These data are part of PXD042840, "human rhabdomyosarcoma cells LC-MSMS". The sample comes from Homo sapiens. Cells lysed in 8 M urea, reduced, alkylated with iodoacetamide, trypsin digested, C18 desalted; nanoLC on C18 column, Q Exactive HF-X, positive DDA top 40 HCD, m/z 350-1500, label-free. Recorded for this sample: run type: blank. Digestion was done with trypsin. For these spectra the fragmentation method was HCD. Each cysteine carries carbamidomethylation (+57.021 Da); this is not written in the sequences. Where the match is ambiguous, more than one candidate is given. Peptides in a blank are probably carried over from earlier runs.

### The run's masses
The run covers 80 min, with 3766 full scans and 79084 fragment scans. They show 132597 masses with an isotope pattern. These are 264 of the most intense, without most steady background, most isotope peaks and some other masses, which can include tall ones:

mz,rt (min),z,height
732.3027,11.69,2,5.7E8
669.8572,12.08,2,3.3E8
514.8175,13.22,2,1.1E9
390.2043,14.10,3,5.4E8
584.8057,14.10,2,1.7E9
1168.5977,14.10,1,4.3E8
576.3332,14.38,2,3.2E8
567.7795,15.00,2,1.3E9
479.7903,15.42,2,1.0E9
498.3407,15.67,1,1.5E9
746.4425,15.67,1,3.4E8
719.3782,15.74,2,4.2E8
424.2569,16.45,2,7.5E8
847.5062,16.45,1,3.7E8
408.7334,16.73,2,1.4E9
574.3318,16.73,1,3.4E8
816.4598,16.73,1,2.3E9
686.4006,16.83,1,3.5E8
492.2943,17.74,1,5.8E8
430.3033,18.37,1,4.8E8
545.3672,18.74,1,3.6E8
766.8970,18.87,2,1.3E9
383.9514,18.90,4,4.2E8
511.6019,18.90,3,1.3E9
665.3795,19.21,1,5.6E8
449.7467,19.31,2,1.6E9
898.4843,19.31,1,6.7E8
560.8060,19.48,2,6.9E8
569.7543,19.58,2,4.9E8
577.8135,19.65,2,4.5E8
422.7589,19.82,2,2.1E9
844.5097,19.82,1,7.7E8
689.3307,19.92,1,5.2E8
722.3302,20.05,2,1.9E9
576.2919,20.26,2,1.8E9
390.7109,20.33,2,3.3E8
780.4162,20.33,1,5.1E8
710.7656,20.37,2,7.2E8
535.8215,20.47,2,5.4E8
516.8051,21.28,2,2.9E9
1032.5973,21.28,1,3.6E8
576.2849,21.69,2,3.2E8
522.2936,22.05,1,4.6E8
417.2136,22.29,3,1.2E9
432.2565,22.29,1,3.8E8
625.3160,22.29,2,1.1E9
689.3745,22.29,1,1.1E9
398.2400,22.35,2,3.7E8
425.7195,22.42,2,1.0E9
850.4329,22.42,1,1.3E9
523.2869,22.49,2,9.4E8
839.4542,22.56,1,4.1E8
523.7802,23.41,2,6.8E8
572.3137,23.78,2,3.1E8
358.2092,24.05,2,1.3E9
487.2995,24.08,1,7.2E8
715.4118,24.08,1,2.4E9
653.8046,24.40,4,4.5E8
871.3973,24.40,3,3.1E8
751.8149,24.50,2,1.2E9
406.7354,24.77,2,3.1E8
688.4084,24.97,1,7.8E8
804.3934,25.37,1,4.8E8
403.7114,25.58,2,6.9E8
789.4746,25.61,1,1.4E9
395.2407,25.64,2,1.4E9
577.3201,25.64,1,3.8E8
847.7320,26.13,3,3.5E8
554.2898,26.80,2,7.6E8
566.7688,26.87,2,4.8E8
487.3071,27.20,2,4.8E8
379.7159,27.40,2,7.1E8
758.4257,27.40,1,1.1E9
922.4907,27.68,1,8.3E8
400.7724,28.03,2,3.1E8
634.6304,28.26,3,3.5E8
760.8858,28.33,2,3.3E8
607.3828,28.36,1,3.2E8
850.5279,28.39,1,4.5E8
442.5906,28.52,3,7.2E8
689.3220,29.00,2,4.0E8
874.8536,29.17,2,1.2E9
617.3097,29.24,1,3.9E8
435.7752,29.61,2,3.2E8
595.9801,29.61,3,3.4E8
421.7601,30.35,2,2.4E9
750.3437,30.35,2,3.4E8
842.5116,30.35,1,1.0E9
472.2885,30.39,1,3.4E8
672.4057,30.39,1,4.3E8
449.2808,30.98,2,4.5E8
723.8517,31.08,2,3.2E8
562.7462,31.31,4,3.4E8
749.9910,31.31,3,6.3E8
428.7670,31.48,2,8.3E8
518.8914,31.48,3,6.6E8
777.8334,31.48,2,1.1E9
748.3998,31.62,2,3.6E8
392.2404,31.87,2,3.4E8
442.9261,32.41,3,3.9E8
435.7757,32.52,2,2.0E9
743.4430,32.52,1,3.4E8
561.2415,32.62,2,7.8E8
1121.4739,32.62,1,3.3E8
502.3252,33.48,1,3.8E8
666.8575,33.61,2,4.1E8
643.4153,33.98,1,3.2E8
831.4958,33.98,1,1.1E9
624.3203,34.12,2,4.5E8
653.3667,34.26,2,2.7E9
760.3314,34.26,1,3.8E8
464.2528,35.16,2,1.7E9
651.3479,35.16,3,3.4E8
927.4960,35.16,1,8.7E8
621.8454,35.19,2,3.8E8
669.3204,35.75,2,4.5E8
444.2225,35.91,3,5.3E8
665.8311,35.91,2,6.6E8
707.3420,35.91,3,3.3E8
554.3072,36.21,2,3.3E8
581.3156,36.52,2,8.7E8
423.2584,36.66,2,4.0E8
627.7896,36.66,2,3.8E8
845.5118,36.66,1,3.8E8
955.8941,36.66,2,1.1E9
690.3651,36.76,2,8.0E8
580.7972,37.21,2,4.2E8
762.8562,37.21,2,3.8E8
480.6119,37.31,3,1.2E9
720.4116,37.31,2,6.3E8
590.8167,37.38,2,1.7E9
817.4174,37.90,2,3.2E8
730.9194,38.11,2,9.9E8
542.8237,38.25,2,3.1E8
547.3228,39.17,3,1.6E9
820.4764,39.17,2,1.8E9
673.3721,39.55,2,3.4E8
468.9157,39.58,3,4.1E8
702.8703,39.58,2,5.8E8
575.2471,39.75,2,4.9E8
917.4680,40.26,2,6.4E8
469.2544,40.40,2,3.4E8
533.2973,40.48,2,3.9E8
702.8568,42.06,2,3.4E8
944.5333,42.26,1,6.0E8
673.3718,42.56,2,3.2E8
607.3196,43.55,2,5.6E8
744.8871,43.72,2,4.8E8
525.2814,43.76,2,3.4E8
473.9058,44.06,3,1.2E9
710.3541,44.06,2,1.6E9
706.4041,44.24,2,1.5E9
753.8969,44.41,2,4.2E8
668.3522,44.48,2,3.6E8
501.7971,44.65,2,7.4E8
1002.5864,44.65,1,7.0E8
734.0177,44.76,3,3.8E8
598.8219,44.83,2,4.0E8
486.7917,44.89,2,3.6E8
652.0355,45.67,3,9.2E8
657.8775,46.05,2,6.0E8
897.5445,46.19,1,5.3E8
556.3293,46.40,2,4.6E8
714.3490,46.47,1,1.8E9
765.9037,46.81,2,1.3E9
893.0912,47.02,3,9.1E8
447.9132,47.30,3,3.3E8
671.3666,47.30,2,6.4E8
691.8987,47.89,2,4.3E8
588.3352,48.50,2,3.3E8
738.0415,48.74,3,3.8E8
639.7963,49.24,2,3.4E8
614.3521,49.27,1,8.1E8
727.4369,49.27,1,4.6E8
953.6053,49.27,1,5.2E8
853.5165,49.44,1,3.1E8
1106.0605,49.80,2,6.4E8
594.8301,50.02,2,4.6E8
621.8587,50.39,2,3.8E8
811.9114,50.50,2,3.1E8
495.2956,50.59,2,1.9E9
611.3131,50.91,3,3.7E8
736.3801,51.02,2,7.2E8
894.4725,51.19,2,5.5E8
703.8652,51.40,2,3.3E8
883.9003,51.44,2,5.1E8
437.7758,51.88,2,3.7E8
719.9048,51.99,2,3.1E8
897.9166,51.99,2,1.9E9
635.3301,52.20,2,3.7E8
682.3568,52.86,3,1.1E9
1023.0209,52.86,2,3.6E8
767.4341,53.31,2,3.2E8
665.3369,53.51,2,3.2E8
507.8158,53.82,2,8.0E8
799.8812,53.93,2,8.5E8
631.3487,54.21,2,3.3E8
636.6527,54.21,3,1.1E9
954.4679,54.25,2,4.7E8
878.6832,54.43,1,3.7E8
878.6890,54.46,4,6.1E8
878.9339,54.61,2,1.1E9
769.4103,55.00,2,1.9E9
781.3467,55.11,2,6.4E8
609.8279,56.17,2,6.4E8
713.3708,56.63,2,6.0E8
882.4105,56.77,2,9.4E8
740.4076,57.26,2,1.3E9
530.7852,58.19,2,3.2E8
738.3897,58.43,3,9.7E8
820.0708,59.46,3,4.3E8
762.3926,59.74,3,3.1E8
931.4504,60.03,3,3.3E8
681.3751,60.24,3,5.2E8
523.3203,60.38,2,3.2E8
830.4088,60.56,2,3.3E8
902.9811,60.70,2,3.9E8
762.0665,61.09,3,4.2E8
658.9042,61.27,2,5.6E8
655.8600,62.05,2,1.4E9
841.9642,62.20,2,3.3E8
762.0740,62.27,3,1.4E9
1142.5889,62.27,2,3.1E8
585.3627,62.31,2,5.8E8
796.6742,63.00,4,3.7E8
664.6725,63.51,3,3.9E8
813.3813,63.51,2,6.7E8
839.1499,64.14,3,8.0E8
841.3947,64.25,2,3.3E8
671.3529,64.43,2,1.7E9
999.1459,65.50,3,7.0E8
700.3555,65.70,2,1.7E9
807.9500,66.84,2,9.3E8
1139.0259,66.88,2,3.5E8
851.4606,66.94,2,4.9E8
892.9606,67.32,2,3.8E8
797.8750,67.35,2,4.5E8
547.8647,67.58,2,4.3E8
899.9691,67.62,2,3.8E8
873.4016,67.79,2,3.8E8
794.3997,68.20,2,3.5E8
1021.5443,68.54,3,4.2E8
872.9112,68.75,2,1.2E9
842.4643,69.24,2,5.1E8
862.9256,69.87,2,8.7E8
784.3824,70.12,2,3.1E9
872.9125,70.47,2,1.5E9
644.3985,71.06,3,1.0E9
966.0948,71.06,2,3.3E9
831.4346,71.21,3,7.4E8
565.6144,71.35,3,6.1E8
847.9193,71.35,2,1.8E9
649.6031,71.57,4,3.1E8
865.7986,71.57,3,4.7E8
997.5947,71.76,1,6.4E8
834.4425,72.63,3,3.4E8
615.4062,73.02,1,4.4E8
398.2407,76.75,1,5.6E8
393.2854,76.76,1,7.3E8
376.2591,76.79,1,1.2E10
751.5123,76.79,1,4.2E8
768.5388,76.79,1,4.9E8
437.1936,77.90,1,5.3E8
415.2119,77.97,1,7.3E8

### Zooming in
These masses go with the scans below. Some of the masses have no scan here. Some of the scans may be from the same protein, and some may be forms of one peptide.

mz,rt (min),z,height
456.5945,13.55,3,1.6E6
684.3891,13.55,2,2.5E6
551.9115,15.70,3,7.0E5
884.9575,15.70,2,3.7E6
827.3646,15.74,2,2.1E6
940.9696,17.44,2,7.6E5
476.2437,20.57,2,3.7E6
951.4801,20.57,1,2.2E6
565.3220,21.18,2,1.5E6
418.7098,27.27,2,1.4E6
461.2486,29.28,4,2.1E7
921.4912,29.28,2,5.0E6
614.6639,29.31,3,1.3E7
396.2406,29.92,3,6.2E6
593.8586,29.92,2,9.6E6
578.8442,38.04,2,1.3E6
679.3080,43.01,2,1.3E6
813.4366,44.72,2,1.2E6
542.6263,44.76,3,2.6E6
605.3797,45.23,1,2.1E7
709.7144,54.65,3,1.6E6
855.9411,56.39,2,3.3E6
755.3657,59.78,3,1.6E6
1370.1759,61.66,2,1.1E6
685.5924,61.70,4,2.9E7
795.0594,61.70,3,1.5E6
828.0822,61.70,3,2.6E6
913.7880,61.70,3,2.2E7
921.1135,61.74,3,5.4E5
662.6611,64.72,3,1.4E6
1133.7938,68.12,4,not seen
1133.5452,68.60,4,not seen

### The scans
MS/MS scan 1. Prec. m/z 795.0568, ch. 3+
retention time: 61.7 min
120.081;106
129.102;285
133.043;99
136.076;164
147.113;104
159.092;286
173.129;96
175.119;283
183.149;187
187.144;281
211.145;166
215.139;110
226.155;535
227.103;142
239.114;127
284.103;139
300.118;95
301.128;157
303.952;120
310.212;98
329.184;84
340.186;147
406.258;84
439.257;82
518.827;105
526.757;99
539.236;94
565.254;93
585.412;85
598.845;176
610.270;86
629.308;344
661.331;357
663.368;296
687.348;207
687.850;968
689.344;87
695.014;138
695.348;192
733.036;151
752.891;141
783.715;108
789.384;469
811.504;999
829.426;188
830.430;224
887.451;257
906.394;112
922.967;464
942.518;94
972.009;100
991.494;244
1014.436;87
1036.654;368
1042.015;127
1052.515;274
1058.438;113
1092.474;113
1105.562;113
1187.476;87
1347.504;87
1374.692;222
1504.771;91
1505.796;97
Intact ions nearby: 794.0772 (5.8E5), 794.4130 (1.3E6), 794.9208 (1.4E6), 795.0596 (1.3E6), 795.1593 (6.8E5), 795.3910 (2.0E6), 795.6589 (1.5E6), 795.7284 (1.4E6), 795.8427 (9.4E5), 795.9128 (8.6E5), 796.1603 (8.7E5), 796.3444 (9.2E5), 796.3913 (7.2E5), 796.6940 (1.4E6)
Hits: {"WNTHADFADECPKPELLAIR": 0.99}
Protein: Ran-specific GTPase-activating protein (RANBP1, P43487)
Labelled peaks:
- y(7), 811.504
- int PK, 226.155
- parent-NH3+++, 789.384
- y(16)++, 922.967
- y(9), 1036.654
- y(17)+++, 661.331
- y(11)++, 663.368
- immonium W, 159.092
- y(1), 175.119
- y(15)++, 887.451
- y(17)++, 991.494
- y(18)+++ iso1, 695.348
- y(10)++, 598.845
- b(2), 301.128
- int PEL, 340.186
- int PE, 227.103
- b(2)-NH3, 284.103
- y(18)+++, 695.014
- int TH, 239.114
- y(18)++, 1042.015
- b(9), 1058.438
- immonium F, 120.081
- y(9)++, 518.827
- immonium C(cam), 133.043
- b(4), 539.236
- b(10), 1187.476
- b(11), 1347.504
- b(5), 610.270
- y(5), 585.412
- y(7)++, 406.258

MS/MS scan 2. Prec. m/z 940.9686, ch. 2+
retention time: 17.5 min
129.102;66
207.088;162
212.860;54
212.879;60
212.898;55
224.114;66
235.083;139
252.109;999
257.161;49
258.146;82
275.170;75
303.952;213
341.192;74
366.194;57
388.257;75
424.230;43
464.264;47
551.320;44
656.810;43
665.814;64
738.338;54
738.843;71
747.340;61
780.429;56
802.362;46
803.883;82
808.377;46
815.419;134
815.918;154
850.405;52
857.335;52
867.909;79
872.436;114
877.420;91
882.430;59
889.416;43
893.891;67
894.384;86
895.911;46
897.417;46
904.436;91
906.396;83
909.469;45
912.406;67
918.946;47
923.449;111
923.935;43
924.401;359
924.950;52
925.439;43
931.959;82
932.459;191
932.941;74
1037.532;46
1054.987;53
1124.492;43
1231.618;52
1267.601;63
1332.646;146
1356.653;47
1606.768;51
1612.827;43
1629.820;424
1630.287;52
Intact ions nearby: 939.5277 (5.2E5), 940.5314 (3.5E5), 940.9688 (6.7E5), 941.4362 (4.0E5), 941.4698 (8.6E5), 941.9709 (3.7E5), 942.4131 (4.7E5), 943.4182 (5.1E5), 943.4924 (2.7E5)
Hits: {"HNPTVTGHQEQTYLQK": 0.99}
Protein: La-related protein 4 (LARP4, Q71RC2)
Labelled peaks:
- b(2), 252.109
- y(14), 1629.820
- parent-NH3++, 932.459
- y(14)++ iso1, 815.918
- y(11), 1332.646
- b(2)-NH3, 235.083
- y(14)++, 815.419
- y(15)++, 872.436
- parent-H2O++, 931.959
- b(14)++, 803.883
- y(2)-NH3, 258.146
- b(15)++, 867.909
- y(3), 388.257
- y(2), 275.170
- b(13)-NH3++, 738.843
- a(2), 224.114
- y(1)-H2O, 129.102
- b(12)++, 665.814
- b(13)++, 747.340
- y(6), 780.429
- b(13)-H2O++, 738.338
- y(10), 1231.618
- b(14), 1606.768
- y(2)-H2O, 257.161
- y(8), 1037.532
- y(7), 909.469
- y(4), 551.320
- b(12)-H2O++, 656.810
- y(14)-NH3, 1612.827

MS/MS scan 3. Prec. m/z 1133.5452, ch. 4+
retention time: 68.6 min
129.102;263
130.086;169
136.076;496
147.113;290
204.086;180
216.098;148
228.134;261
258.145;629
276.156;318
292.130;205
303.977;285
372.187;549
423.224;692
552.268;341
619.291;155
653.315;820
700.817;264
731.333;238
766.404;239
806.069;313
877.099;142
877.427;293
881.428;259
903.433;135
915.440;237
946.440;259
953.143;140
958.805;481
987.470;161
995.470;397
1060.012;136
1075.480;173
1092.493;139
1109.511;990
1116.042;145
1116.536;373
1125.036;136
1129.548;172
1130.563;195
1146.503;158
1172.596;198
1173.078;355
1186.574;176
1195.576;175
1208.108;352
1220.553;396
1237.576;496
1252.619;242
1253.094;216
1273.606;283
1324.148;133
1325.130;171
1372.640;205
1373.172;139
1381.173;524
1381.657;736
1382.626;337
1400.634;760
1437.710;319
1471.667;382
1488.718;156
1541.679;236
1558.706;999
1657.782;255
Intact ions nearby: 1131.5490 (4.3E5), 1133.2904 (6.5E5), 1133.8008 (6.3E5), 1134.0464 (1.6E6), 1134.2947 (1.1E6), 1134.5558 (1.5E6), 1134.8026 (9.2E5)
Hits: {"SGINPFDSQEAKPYKNDPEILAMTNLVSAYQNNDITEFEK": 0.99}
Protein: COP9 signalosome complex subunit 2 (COPS2, P61201)
Labelled peaks:
- y(13), 1558.706
- y(9), 1109.511
- y(5), 653.315
- y(11), 1400.634
- y(3), 423.224
- b(3), 258.145
- b(4), 372.187
- b(25)++, 1381.173
- y(10), 1237.576
- immonium Y, 136.076
- b(26)+++, 958.805
- y(8), 995.470
- y(10)-NH3, 1220.553
- y(12), 1471.667
- b(20)++ iso1, 1116.536
- b(22)++, 1208.108
- y(4), 552.268
- y(11)-H2O, 1382.626
- b(26)++, 1437.710
- y(2), 276.156
- y(15)-NH3++, 877.427
- y(1), 147.113
- b(23)++, 1273.606
- y(11)++, 700.817
- y(1)-H2O, 129.102
- int IN, 228.134
- y(7), 881.428
- b(9), 946.440
- y(14), 1657.782
- y(6), 766.404
- b(7), 731.333
- y(13)-NH3, 1541.679
- b(25)-NH3++, 1372.640
- int YQ, 292.130
- b(21)++, 1172.596
- b(10), 1075.480
- y(1)-NH3, 130.086
- b(11), 1146.503
- y(10)++, 619.291
- int SQ, 216.098
- b(20)++, 1116.042
- y(9)-NH3, 1092.493
- b(24)++, 1324.148

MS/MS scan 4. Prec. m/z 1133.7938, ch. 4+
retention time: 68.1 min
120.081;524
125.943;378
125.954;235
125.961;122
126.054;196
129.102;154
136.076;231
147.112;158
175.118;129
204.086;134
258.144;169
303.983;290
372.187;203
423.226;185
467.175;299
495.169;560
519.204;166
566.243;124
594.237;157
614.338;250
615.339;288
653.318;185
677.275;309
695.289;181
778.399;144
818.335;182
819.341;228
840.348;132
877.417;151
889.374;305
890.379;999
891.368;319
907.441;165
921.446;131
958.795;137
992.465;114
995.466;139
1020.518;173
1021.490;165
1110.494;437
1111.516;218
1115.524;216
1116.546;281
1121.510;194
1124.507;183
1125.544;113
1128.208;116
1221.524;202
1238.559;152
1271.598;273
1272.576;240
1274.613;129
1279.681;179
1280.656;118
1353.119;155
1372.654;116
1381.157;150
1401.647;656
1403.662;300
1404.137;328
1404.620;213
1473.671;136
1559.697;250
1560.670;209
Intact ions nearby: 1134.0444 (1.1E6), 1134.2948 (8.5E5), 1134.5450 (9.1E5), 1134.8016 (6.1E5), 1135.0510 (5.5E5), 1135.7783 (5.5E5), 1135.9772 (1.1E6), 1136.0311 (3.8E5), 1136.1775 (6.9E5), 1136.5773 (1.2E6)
Against scan 3, the neutral mass is about 0.99 Da heavier. Recurring here: that scan's b(3), b(4), b(25)++, b(26)+++, y(1), y(3), y(5) and y(8). Shifted by that mass: that scan's y(9) to 1110.494, y(10) to 1238.559, y(13) to 1559.697.
Hits: {"SGINPFDSQEAKPYKNDPEILAMTNLVSAYQN(deam)NDITEFEK": 0.85, "another sequence or form": 0.15}
Protein: COP9 signalosome complex subunit 2 (COPS2, P61201)
Labelled peaks:
- immonium F, 120.081
- y(9), 1110.494
- y(13), 1559.697
- immonium Y, 136.076
- b(4), 372.187
- y(10)-NH3, 1221.524
- y(3), 423.226
- y(5), 653.318
- b(3), 258.144
- y(1), 147.112
- y(1)-H2O, 129.102
- y(10), 1238.559
- y(15)-H2O++, 877.417
- b(25)++, 1381.157
- y(8), 995.466
- b(26)+++, 958.795
- b(12), 1274.613
- b(25)-NH3++, 1372.654

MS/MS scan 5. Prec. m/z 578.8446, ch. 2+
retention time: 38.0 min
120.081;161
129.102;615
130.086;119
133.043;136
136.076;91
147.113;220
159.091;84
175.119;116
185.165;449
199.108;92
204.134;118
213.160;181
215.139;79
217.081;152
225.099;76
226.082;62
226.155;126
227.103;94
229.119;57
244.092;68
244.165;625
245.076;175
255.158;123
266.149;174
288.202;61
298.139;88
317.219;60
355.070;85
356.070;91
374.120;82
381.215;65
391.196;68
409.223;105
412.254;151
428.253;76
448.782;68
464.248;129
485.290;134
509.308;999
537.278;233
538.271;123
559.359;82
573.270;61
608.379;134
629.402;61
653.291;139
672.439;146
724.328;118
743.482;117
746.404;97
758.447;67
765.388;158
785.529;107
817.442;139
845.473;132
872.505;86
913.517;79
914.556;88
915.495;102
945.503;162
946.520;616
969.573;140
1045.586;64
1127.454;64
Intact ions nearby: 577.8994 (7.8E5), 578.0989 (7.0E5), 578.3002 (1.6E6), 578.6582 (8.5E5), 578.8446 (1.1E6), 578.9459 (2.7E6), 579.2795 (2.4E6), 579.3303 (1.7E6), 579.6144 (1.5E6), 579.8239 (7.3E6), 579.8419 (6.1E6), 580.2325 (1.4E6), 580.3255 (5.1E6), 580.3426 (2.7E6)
Hits: {"KIN(deam)GMVGLVPK": 0.55, "another sequence or form": 0.45}
Protein: SH2/SH3 adapter protein NCK1 (NCK1, P16333), if the peptide is right
Labelled peaks:
- y(2), 244.165
- y(1)-H2O, 129.102
- y(1), 147.113
- y(2)-H2O, 226.155
- y(1)-NH3, 130.086
- y(9), 915.495
- b(9), 913.517

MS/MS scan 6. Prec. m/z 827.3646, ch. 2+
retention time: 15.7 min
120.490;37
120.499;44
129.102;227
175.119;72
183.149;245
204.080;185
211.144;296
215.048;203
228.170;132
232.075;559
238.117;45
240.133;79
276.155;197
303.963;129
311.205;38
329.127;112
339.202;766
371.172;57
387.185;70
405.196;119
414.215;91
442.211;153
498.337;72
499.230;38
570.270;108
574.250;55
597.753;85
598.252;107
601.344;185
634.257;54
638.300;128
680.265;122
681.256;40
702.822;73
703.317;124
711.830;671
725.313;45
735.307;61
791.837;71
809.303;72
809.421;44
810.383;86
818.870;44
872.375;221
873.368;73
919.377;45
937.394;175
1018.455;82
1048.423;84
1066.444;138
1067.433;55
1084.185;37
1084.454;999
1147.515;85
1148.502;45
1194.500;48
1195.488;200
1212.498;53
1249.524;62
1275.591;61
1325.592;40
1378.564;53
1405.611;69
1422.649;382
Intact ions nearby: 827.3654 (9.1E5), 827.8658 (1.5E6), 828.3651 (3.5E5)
Hits: {"ACPLQPDHTNDEKE": 0.99}
Protein: PCNA-associated factor (PCLAF, Q15004)
Labelled peaks:
- y(9), 1084.454
- int PLQ, 339.202
- y(12)++, 711.830
- b(2), 232.075
- y(12), 1422.649
- int PL, 211.144
- int PL-CO, 183.149
- y(7), 872.375
- y(10)-NH3, 1195.488
- y(2), 276.155
- a(2), 204.080
- b(4), 442.211
- y(9)-H2O, 1066.444
- y(12)-NH3++, 703.317
- int PDHTND, 680.265
- y(3), 405.196
- b(3), 329.127
- b(5), 570.270
- y(10)-NH3++, 598.252
- a(4), 414.215
- y(10)-H2O++, 597.753
- y(12)-H2O++, 702.822
- y(13)++, 791.837
- y(3)-H2O, 387.185
- y(12)-NH3, 1405.611
- b(11), 1249.524
- y(6), 735.307
- int CPL, 371.172
- y(9)-NH3, 1067.433
- y(10), 1212.498
- b(12), 1378.564
- y(10)-H2O, 1194.500
- y(11), 1325.592
- int CPLQ, 499.230

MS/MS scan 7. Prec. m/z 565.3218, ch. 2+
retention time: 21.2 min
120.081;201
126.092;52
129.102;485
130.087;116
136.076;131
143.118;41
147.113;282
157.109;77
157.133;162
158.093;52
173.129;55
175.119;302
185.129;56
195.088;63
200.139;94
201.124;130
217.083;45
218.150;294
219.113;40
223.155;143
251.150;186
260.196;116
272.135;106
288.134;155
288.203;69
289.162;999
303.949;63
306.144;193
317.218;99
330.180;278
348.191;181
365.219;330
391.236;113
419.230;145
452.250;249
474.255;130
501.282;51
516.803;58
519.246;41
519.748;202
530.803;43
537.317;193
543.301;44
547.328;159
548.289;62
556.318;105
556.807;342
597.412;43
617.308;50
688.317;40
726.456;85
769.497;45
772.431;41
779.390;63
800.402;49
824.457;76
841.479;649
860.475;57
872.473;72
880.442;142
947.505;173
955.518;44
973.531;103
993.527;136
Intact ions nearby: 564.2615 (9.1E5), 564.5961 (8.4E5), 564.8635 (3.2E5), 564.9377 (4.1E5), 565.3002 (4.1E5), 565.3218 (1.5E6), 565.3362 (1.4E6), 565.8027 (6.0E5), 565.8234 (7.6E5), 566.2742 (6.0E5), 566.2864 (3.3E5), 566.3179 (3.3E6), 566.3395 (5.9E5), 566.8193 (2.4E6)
Hits: {"RTIIIEDNR": 0.99}
Protein: Mitochondrial import inner membrane translocase subunit Tim21 (TIMM21, Q9BVV7)
Labelled peaks:
- y(2), 289.162
- b(7), 841.479
- parent-NH3++, 556.807
- y(1), 175.119
- y(2)-NH3, 272.135
- parent-H2O++, 556.318
- y(8), 973.531
- b(6), 726.456
- y(1)-H2O, 157.109
- b(7)-NH3, 824.457
- y(7), 872.473
- y(1)-NH3, 158.093
- b(8), 955.518
- b(5), 597.412

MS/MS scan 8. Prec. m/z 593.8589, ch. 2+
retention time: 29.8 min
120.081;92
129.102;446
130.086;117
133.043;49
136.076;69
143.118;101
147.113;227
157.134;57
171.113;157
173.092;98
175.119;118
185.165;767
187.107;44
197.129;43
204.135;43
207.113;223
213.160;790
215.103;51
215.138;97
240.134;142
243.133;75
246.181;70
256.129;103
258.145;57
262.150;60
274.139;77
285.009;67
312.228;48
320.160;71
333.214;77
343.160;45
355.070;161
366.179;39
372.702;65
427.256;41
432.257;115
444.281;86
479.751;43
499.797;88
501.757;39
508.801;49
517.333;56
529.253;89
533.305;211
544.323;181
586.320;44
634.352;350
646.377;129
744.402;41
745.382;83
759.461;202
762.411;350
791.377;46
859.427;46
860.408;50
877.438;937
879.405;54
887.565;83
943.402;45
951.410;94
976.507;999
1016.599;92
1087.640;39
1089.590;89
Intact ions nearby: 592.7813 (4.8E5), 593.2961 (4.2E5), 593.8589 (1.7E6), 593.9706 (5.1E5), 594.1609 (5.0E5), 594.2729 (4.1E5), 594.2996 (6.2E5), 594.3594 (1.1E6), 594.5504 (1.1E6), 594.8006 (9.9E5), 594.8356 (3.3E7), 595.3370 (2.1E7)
Hits: {"VAEKLEALSVK": 0.99}
Protein: Ran-specific GTPase-activating protein (RANBP1, P43487)
Labelled peaks:
- y(1)-H2O, 129.102
- y(1), 147.113
- y(7), 759.461
- y(10)++, 544.323
- b(2), 171.113
- y(6), 646.377
- y(1)-NH3, 130.086
- a(2), 143.118
- y(9), 1016.599
- y(9)-H2O++, 499.797
- y(8)++, 444.281
- y(3), 333.214
- y(2), 246.181
- y(5), 517.333
- y(9)++, 508.801
- y(10), 1087.640

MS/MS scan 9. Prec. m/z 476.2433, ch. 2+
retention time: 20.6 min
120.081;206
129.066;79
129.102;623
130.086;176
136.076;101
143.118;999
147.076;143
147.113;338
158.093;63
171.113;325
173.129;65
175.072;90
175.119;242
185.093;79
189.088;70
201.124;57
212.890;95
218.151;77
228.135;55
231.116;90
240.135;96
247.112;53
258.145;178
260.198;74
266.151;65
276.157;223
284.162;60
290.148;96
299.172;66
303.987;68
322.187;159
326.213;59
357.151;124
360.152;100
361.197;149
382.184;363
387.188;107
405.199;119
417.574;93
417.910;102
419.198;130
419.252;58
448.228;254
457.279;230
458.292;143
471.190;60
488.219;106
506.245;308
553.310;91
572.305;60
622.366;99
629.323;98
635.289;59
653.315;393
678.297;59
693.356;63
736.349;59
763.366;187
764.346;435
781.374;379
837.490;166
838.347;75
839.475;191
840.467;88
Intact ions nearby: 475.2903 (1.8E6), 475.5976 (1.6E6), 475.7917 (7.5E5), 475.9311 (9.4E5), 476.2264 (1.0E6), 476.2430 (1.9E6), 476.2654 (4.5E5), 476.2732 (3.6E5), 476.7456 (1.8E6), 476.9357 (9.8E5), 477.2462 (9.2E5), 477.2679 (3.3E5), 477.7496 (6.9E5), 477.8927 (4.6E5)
Hits: {"AVQFTEEK": 0.99}
Protein: Endophilin-B1 (SH3GLB1, Q9Y371) (or a close relative)
Labelled peaks:
- a(2), 143.118
- y(1)-H2O, 129.102
- y(6)-NH3, 764.346
- y(5), 653.315
- y(6), 781.374
- y(6)-H2O++, 382.184
- y(1), 147.113
- b(2), 171.113
- y(4), 506.245
- y(2), 276.157
- immonium F, 120.081
- y(6)-H2O, 763.366
- y(2)-H2O, 258.145
- y(1)-NH3, 130.086
- y(3), 405.199
- y(3)-H2O, 387.188
- b(3), 299.172
- int VQ, 228.135

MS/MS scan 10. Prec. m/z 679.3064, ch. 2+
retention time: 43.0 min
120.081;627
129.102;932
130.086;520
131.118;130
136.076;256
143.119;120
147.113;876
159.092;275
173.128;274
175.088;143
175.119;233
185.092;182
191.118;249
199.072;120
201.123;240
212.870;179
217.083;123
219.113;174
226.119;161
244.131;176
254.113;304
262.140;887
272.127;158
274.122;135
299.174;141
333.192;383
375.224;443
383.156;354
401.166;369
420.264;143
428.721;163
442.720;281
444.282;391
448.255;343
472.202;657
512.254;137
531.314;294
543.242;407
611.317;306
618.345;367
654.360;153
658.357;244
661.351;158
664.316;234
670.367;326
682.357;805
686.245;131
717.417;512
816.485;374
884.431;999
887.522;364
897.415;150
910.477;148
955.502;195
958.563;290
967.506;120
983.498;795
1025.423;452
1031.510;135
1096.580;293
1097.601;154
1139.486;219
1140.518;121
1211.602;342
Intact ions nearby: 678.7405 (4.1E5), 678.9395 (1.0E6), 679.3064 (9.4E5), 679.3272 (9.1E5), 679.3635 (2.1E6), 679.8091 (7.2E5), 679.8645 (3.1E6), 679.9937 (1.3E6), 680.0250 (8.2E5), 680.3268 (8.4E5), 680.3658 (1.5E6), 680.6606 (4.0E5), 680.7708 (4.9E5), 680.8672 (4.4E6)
Hits: {"FASENDLPEWK with a sodium ion in place of a proton (+21.982 Da); the site is not settled": 0.40, "another sequence or form": 0.60}
Protein: Ran-specific GTPase-activating protein (RANBP1, P43487), if the peptide is right
Labelled peaks:
- y(1)-H2O, 129.102
- y(1), 147.113
- immonium F, 120.081
- y(1)-NH3, 130.086
- b(9), 1025.423
- y(2), 333.192
- immonium W, 159.092
- a(2), 191.118
- y(9), 1139.486
- b(2), 219.113
- y(5)-H2O, 654.360
- b(6), 686.245

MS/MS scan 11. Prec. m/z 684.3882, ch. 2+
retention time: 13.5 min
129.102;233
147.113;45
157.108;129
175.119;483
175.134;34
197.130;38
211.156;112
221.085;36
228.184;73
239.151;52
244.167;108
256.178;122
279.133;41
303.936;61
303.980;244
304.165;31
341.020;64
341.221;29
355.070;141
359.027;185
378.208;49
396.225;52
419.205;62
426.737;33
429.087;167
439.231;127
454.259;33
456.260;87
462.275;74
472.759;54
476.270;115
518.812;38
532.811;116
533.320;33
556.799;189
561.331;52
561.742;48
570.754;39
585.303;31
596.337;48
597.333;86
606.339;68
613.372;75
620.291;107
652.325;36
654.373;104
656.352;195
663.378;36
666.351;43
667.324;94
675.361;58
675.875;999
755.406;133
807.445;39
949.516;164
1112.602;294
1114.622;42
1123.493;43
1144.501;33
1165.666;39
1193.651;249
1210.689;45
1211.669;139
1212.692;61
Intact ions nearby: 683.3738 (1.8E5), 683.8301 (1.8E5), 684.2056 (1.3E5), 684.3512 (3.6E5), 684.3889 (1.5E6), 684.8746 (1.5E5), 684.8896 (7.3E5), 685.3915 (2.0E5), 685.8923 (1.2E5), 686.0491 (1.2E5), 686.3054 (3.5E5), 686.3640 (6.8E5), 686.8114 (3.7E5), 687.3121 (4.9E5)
Hits: {"RVPAHGHPVIER": 0.99}
Protein: Something about silencing protein 10 (UTP3, Q9NQZ2)
Labelled peaks:
- parent-NH3++, 675.875
- y(1), 175.119
- y(10), 1112.602
- b(11), 1193.651
- y(10)++, 556.799
- y(11), 1211.669
- b(7), 755.406
- y(1)-H2O, 157.108
- b(2), 256.178
- b(10)++, 532.811
- b(9)++, 476.270
- b(11)++, 597.333
- y(5), 613.372
- a(2), 228.184
- y(11)++, 606.339
- y(8)++, 472.759
- b(2)-NH3, 239.151
- b(5), 561.331
- b(7)++, 378.208
- y(5)-NH3, 596.337
- y(7), 807.445
- a(11), 1165.666
- int VP, 197.130
- b(8)++, 426.737
- y(2), 304.165

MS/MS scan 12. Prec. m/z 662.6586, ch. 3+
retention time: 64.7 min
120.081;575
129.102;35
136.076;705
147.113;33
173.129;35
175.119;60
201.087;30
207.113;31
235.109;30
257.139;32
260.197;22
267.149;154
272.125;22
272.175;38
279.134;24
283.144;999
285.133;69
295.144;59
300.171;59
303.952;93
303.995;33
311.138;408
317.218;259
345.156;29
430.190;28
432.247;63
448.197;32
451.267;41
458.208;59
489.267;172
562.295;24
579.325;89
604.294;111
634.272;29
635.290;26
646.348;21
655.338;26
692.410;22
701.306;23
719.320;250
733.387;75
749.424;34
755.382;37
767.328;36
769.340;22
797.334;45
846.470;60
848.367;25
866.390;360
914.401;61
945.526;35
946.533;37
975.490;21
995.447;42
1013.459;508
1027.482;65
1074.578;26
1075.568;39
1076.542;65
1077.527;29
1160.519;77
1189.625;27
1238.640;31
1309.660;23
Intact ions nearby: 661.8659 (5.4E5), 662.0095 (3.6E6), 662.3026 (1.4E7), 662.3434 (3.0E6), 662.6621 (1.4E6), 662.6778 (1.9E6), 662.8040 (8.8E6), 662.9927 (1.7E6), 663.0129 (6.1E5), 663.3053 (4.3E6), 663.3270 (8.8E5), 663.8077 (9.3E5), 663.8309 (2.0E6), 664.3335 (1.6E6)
Hits: {"HFYWYLTN(-nh3)EGIQYLR": 0.70, "another sequence or form": 0.30}
Protein: Small ribosomal subunit protein eS10 (RPS10, P46783), if the peptide is right
Labelled peaks:
- immonium Y, 136.076
- immonium F, 120.081
- y(4), 579.325
- b(2), 285.133
- y(9), 1076.542
- y(1), 175.119
- b(5), 797.334
- y(3), 451.267
- y(6), 749.424
- b(3), 448.197
- a(2), 257.139
- b(4), 634.272
- b(3)-H2O, 430.190
- y(10), 1189.625
- y(4)-NH3, 562.295
- y(5), 692.410
- y(8), 975.490

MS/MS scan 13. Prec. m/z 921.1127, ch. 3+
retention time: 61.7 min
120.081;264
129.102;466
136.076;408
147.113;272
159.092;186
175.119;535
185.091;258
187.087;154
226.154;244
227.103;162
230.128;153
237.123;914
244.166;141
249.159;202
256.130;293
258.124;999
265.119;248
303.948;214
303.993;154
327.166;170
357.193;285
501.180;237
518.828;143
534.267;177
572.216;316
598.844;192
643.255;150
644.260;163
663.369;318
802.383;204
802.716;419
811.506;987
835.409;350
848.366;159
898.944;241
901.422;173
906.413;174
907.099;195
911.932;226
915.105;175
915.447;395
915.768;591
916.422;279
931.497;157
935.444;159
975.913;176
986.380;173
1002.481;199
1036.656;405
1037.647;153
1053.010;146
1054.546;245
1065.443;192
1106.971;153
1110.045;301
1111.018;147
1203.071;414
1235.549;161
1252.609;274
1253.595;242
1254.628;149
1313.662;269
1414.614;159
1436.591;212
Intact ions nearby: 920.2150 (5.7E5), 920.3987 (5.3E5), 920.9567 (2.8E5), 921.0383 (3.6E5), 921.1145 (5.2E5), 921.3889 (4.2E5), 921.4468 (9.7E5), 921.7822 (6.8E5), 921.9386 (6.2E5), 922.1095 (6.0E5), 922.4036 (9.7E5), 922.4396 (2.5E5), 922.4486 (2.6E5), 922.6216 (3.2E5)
Hits: {"AWVWNTHADFADECPKPELLAIR and a sodium ion in place of a proton (+21.982 Da), position not fixed by the fragments": 0.40, "another sequence or form": 0.60}
Protein: Ran-specific GTPase-activating protein (RANBP1, P43487), if the peptide is right
Labelled peaks:
- b(2), 258.124
- y(7), 811.506
- y(1), 175.119
- y(20)+++ iso1, 802.716
- y(20)++, 1203.071
- y(9), 1036.656
- parent-NH3+++, 915.447
- y(21)+++, 835.409
- y(11)++, 663.369
- y(19)++, 1110.045
- b(3), 357.193
- y(21)++, 1252.609
- immonium F, 120.081
- b(12), 1436.591
- y(20)+++, 802.383
- y(17)++, 1002.481
- y(10)++, 598.844
- immonium W, 159.092
- b(16)++, 975.913
- parent-H2O+++, 915.105
- a(2), 230.128
- y(18)++, 1053.010
- y(9)++, 518.828

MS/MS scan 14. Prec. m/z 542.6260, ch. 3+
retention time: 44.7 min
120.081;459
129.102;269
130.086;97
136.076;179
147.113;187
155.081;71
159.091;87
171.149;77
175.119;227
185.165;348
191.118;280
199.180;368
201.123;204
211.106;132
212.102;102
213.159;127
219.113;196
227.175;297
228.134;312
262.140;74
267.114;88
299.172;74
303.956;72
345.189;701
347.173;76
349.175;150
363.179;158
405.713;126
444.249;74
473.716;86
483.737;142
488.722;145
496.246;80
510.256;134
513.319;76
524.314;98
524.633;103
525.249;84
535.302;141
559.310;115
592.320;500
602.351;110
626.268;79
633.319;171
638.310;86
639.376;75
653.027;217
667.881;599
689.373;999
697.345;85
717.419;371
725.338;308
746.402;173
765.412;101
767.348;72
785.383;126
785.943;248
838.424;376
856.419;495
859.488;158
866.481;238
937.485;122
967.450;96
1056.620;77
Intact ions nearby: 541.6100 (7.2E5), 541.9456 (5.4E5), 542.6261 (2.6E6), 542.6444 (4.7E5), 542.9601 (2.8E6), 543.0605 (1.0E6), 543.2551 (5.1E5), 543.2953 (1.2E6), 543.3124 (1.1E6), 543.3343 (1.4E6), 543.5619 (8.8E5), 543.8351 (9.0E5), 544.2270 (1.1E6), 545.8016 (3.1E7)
Hits: {"LCSAHGVLVPGGFGVR": 0.90}
Protein: CTP synthase 1 (CTPS1, P17812)
Labelled peaks:
- y(7), 689.373
- y(7)++, 345.189
- y(6), 592.320
- immonium F, 120.081
- b(8), 838.424
- b(7), 725.338
- y(1), 175.119
- b(7)++, 363.179
- y(5), 535.302
- b(9), 937.485
- int PGG, 212.102
- a(7), 697.345
- b(6), 626.268

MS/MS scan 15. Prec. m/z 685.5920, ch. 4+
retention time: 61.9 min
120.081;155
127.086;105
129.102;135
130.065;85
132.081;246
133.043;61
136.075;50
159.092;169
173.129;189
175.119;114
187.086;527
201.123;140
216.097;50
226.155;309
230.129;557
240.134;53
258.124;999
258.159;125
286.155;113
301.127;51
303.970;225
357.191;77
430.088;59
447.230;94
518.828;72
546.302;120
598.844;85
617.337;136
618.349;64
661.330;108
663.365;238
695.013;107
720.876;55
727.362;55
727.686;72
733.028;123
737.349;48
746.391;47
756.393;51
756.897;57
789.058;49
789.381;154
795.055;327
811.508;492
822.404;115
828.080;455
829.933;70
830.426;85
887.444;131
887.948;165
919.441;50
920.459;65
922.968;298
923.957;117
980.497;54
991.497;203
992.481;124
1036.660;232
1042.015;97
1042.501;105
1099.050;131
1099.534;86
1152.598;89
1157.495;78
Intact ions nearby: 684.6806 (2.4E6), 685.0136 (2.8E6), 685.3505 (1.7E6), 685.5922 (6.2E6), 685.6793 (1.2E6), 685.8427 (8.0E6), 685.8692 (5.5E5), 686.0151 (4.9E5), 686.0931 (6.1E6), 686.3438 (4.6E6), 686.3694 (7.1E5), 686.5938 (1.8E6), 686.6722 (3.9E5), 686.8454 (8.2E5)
Against scan 1, this peptide measures about 356.19 Da heavier. The two peak together, so the shorter may have broken off the longer in the ion source. The peaks in common include that scan's y(10)++, y(11)++, y(15)++, y(16)++, y(17)++, y(17)+++, y(18)++ and y(18)+++.
Hits: {"AWVWNTHADFADECPKPELLAIR": 0.99}
Protein: Ran-specific GTPase-activating protein (RANBP1, P43487)
Labelled peaks:
- b(2), 258.124
- a(2), 230.129
- y(7), 811.508
- y(21)+++, 828.080
- y(20)+++, 795.055
- int PK, 226.155
- y(16)++, 922.968
- y(11)++, 663.365
- y(9), 1036.660
- y(17)++, 991.497
- immonium W, 159.092
- y(15)++ iso1, 887.948
- immonium F, 120.081
- y(19)++, 1099.050
- y(15)++, 887.444
- int WV-CO, 258.159
- y(19)+++, 733.028
- y(1), 175.119
- int WV, 286.155
- y(17)+++, 661.330
- y(18)+++, 695.013
- y(18)++, 1042.015
- y(10)++, 598.844
- b(3), 357.191
- y(9)++, 518.828
- y(14)++, 829.933
- immonium C(cam), 133.043
- y(13)++ iso1, 756.897
- y(12)++, 720.876
- int WN, 301.127
- y(13)++, 756.393
- int NT, 216.097

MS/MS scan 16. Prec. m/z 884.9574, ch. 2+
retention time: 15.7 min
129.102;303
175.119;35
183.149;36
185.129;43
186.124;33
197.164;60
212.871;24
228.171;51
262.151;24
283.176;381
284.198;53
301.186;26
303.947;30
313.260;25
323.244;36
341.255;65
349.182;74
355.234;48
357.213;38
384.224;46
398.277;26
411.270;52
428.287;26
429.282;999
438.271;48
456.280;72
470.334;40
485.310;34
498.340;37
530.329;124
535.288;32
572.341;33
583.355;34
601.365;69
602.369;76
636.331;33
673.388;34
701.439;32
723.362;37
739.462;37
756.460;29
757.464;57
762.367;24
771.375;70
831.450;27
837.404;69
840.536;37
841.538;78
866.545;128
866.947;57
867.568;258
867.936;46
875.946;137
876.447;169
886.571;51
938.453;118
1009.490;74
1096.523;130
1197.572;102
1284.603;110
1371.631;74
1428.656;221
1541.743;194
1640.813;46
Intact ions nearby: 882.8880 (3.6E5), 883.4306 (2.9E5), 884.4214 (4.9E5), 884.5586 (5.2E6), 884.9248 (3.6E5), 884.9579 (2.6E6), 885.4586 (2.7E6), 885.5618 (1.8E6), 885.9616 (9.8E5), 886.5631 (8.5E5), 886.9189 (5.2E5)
Hits: {"KVLGSSTSATNSTSVSSR": 0.99}
Protein: PCNA-associated factor (PCLAF, Q15004)
Labelled peaks:
- y(15), 1428.656
- y(16), 1541.743
- parent-NH3++, 876.447
- parent-H2O++, 875.946
- y(11), 1096.523
- y(9), 938.453
- y(13), 1284.603
- y(12), 1197.572
- y(3), 349.182
- y(14), 1371.631
- y(10), 1009.490
- y(16)++, 771.375
- y(8), 837.404
- b(3), 341.255
- b(2), 228.171
- y(17), 1640.813
- int VLGS, 357.213
- y(7), 723.362
- b(3)-H2O, 323.244
- y(1), 175.119
- b(5), 485.310
- b(7), 673.388
- y(6), 636.331
- b(6), 572.341
- y(5), 535.288
- b(9), 831.450
- b(4), 398.277
- a(3), 313.260
- y(2), 262.151
- y(16)-H2O++, 762.367

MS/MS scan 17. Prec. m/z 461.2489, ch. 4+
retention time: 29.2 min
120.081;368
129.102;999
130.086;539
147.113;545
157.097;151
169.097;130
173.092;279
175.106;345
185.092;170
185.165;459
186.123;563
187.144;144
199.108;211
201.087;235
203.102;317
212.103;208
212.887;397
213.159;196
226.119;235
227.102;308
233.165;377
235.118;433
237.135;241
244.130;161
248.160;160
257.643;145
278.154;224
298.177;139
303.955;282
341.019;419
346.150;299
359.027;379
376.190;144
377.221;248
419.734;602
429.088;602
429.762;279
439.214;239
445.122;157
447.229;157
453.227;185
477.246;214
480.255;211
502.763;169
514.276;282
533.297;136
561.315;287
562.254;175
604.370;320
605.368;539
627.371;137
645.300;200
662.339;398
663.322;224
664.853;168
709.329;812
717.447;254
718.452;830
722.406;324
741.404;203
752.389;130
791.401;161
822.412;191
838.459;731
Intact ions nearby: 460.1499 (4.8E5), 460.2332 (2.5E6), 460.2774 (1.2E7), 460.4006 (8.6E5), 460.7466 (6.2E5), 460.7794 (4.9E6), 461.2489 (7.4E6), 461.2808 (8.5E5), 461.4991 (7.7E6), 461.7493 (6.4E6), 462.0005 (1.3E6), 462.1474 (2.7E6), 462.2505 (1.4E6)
Hits: {"HPELADKNVPNLHVMK": 0.99}
Protein: Small ribosomal subunit protein eS10 (RPS10, P46783) (or a close relative)
Labelled peaks:
- y(1)-H2O, 129.102
- y(7), 838.459
- y(7)++, 419.734
- y(1), 147.113
- y(1)-NH3, 130.086
- b(2), 235.118
- b(3)-H2O, 346.150
- int PNLHV, 561.315
- y(4), 514.276
- y(3), 377.221
- y(2), 278.154
- b(4), 477.246
- y(6), 741.404
- b(6)-H2O, 645.300
- b(8)++, 453.227
- b(9)++, 502.763
- b(12)++, 664.853
- b(7), 791.401
- y(4)++, 257.643
- y(5), 627.371

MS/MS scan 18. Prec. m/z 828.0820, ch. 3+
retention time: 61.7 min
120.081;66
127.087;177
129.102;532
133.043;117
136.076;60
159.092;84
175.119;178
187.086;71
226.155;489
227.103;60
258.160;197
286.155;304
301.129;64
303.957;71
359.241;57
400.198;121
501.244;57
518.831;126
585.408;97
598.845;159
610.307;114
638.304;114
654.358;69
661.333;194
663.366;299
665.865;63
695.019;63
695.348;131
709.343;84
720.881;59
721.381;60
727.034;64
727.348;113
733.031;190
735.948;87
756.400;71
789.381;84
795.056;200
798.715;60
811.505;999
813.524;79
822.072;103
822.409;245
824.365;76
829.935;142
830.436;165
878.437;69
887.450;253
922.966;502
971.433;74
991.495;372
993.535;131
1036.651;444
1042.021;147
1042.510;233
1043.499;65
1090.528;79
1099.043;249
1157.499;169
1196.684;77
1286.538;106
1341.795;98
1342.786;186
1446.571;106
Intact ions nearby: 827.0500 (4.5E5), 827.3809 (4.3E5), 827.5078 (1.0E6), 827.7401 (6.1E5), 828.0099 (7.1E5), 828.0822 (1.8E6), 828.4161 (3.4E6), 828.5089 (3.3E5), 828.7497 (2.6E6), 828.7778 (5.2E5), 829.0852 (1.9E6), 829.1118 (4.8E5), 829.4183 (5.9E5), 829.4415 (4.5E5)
Compared with scan 1, this peptide measures about 99.08 Da heavier. The two peak together, so the shorter may have broken off the longer in the ion source. The peaks in common include scan 1's y(9)++, y(10)++, y(11)++, y(15)++, y(16)++, y(17)++, y(18)++ and y(18)+++. Shifted by that mass: scan 1's b(2) to 400.198 (b(3) here), b(4) to 638.304 (b(5) here), b(5) to 709.343 (b(6) here), b(9) to 1157.499 (b(10) here), b(10) to 1286.538 (b(11) here).
Hits: {"VWNTHADFADECPKPELLAIR": 0.99}
Protein: Ran-specific GTPase-activating protein (RANBP1, P43487)
Labelled peaks:
- y(7), 811.505
- y(16)++, 922.966
- int PK, 226.155
- y(9), 1036.651
- y(17)++, 991.495
- b(2), 286.155
- y(11)++, 663.366
- y(15)++, 887.450
- y(19)++, 1099.043
- parent-NH3+++, 822.409
- y(20)+++, 795.056
- a(2), 258.160
- y(19)+++, 733.031
- y(1), 175.119
- b(10), 1157.499
- y(14)++ iso1, 830.436
- y(10)++, 598.845
- y(18)++, 1042.021
- y(14)++, 829.935
- y(18)+++ iso1, 695.348
- y(9)++, 518.831
- b(3), 400.198
- immonium C(cam), 133.043
- b(5), 638.304
- a(5), 610.307
- b(11), 1286.538
- b(12), 1446.571
- parent-H2O+++, 822.072
- y(5), 585.408
- b(6), 709.343
- immonium W, 159.092
- y(19)-NH3++, 1090.528
- y(10), 1196.684
- b(7), 824.365
- b(8), 971.433
- y(13)++, 756.400
- y(15)-H2O++, 878.437
- y(11)-H2O++, 654.358
- immonium F, 120.081
- int WN, 301.129
- y(18)+++, 695.019
- int PE, 227.103
- y(12)++ iso1, 721.381
- y(12)++, 720.881
- b(4), 501.244
- y(3), 359.241

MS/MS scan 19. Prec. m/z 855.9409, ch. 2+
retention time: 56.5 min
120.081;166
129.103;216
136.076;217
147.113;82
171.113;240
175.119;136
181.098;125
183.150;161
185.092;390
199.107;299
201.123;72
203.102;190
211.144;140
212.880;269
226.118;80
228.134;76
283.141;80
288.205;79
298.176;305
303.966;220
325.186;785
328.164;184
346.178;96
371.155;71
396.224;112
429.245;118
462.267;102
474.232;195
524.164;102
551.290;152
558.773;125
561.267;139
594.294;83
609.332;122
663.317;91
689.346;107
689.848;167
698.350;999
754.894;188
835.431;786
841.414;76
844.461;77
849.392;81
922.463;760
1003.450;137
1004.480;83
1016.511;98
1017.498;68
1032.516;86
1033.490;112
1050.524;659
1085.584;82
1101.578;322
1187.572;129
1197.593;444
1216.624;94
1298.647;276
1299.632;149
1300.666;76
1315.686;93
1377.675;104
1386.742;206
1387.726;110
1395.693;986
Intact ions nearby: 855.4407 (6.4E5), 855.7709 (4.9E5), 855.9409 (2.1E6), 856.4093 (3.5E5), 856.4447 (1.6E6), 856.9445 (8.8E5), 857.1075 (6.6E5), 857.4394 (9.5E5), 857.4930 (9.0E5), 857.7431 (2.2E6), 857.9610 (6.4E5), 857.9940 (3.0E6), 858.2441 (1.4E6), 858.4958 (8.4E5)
Hits: {"TTLPTFQSPEFSVTR": 0.99}
Protein: Sorting nexin-5 (SNX5, Q9Y5X3)
Labelled peaks:
- y(12)++, 698.350
- y(12), 1395.693
- y(7), 835.431
- y(8), 922.463
- y(9), 1050.524
- y(10), 1197.593
- b(2)-H2O, 185.092
- b(3)-H2O, 298.176
- int PT, 199.107
- y(11), 1298.647
- int PT-CO, 171.113
- int PTFQ, 474.232
- b(2), 203.102
- y(13)++, 754.894
- int PTF-H2O, 328.164
- y(12)-H2O++ iso1, 689.848
- immonium F, 120.081
- int LP-CO, 183.150
- int LP, 211.144
- int PTFQS, 561.267
- y(1), 175.119
- int PT-H2O, 181.098
- y(5), 609.332
- y(9)-NH3, 1033.490
- y(12)-H2O++, 689.346
- y(12)-H2O, 1377.675
- y(4), 462.267
- int PTF, 346.178
- y(9)-H2O, 1032.516
- int VT, 201.123

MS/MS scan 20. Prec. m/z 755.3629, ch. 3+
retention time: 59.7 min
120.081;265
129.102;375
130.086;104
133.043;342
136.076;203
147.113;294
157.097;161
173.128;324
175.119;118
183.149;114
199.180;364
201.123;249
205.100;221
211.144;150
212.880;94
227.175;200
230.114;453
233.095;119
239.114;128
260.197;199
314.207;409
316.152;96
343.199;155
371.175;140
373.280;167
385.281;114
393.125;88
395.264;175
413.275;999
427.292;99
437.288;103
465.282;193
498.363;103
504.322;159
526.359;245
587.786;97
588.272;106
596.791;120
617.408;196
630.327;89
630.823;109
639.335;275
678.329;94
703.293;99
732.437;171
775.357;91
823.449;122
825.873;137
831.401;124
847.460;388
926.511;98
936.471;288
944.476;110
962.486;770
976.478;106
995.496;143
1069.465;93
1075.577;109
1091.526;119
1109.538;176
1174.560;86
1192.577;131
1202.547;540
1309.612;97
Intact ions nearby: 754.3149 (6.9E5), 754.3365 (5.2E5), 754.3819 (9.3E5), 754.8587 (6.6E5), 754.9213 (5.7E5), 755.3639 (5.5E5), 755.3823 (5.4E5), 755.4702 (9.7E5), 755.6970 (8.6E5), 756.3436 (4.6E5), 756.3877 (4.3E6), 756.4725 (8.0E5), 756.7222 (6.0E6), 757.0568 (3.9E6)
Hits: {"TMCPLLSMKPGEYSYFSPR": 0.90}
Protein: Condensin complex subunit 2 (NCAPH, Q15003)
Labelled peaks:
- y(10), 1202.547
- immonium C(cam), 133.043
- y(16)++, 936.471
- immonium F, 120.081
- a(2), 205.100
- immonium Y, 136.076
- y(14)++, 831.401
- b(2), 233.095
- y(1), 175.119
- b(3), 393.125

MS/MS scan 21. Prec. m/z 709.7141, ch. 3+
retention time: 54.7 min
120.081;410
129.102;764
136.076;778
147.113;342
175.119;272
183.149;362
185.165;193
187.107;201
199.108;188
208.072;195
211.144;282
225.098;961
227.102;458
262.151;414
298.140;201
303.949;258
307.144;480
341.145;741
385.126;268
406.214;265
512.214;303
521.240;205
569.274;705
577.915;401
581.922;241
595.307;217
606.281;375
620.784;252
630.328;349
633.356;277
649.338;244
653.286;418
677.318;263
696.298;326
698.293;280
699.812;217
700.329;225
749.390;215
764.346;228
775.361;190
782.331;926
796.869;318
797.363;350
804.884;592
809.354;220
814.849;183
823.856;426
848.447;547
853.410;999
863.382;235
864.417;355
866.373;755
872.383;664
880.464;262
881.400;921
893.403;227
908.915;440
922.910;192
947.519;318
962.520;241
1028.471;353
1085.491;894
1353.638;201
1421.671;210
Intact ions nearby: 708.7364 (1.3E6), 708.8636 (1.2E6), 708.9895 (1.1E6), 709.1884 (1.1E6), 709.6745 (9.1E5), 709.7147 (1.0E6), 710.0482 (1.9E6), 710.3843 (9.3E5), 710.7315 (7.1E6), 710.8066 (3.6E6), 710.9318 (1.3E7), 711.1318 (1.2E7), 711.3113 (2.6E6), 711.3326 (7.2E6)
Hits: unidentified

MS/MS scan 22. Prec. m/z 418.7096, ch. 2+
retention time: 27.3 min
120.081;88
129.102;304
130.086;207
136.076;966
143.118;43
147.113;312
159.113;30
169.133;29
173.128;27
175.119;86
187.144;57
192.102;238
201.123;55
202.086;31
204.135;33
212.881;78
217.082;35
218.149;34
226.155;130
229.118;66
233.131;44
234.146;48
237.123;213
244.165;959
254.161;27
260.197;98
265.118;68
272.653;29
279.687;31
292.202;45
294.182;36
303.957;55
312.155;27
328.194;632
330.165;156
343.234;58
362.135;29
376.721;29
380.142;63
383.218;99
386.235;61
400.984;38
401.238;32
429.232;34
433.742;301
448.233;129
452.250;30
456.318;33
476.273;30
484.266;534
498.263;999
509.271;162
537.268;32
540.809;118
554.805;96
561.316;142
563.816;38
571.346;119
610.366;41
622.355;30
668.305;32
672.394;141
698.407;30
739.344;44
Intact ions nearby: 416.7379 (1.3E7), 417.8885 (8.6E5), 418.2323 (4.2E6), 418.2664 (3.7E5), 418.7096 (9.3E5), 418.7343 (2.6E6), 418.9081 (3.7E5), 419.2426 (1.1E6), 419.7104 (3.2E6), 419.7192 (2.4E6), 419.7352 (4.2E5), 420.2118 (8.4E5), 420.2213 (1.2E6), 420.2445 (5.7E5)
Hits: {"SGMILCR": 0.90}
Protein: LIM domain transcription factor LMO4 (LMO4, P61968)
Labelled peaks:
- b(5)-H2O, 484.266
- y(4), 561.316
- y(3), 448.233
- y(1), 175.119
- y(4)-NH3++, 272.653
Probably co-isolated: YTDLVPK [z=2] - y(1) 147.113, y(2) 244.165, b(2) 265.118, y(3) 343.234, b(3) 380.142, y(4) 456.318, y(5) 571.346, y(6) 672.394

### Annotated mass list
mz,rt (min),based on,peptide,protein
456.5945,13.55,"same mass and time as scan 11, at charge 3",RVPAHGHPVIER,UTP3
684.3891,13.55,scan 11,RVPAHGHPVIER,UTP3
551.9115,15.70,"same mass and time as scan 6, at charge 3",ACPLQPDHTNDEKE,PCLAF
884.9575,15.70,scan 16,KVLGSSTSATNSTSVSSR,PCLAF
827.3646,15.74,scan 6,ACPLQPDHTNDEKE,PCLAF
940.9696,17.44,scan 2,HNPTVTGHQEQTYLQK,LARP4
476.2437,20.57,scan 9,AVQFTEEK,SH3GLB1 (or a close relative)
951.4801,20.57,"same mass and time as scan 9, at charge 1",AVQFTEEK,SH3GLB1 (or a close relative)
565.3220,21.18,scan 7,RTIIIEDNR,TIMM21
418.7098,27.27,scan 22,SGMILCR,LMO4
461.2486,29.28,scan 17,HPELADKNVPNLHVMK,RPS10 (or a close relative)
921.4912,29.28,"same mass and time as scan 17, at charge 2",HPELADKNVPNLHVMK,RPS10 (or a close relative)
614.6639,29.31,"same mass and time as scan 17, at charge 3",HPELADKNVPNLHVMK,RPS10 (or a close relative)
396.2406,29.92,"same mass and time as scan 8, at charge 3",VAEKLEALSVK,RANBP1
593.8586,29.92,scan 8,VAEKLEALSVK,RANBP1
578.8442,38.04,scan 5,KIN(deam)GMVGLVPK (uncertain),"NCK1, if the peptide is right"
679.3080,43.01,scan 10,"FASENDLPEWK, carrying a sodium ion in place of a proton (+21.982 Da) at an undetermined site (only a guess)","RANBP1, if the peptide is right"
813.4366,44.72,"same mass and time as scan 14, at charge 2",LCSAHGVLVPGGFGVR,CTPS1
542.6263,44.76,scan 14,LCSAHGVLVPGGFGVR,CTPS1
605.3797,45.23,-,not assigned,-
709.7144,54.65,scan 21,not assigned,-
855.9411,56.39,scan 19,TTLPTFQSPEFSVTR,SNX5
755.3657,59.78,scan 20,TMCPLLSMKPGEYSYFSPR,NCAPH
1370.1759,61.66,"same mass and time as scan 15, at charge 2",AWVWNTHADFADECPKPELLAIR,RANBP1
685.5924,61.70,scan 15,AWVWNTHADFADECPKPELLAIR,RANBP1
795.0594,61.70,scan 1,WNTHADFADECPKPELLAIR,RANBP1
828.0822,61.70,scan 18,VWNTHADFADECPKPELLAIR,RANBP1
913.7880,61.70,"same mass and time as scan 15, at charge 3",AWVWNTHADFADECPKPELLAIR,RANBP1
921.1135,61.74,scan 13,"AWVWNTHADFADECPKPELLAIR and a sodium ion in place of a proton (+21.982 Da), position not fixed by the fragments (only a guess)","RANBP1, if the peptide is right"
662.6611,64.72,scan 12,HFYWYLTN(-nh3)EGIQYLR (uncertain),"RPS10, if the peptide is right"
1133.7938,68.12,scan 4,SGINPFDSQEAKPYKNDPEILAMTNLVSAYQN(deam)NDITEFEK,COPS2
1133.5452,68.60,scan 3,SGINPFDSQEAKPYKNDPEILAMTNLVSAYQNNDITEFEK,COPS2

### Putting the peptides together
- Scans 1, 8, 15 and 18: 4 peptides of Ran-specific GTPase-activating protein (RANBP1, P43487). These scans cover residues 119-141 and 180-190 of its 201 residues. Scans 10 and 13 may belong here too.
- Scans 6 and 16: 2 peptides of PCNA-associated factor (PCLAF, Q15004). These scans cover residues 24-41 and 98-111 of its 111 residues.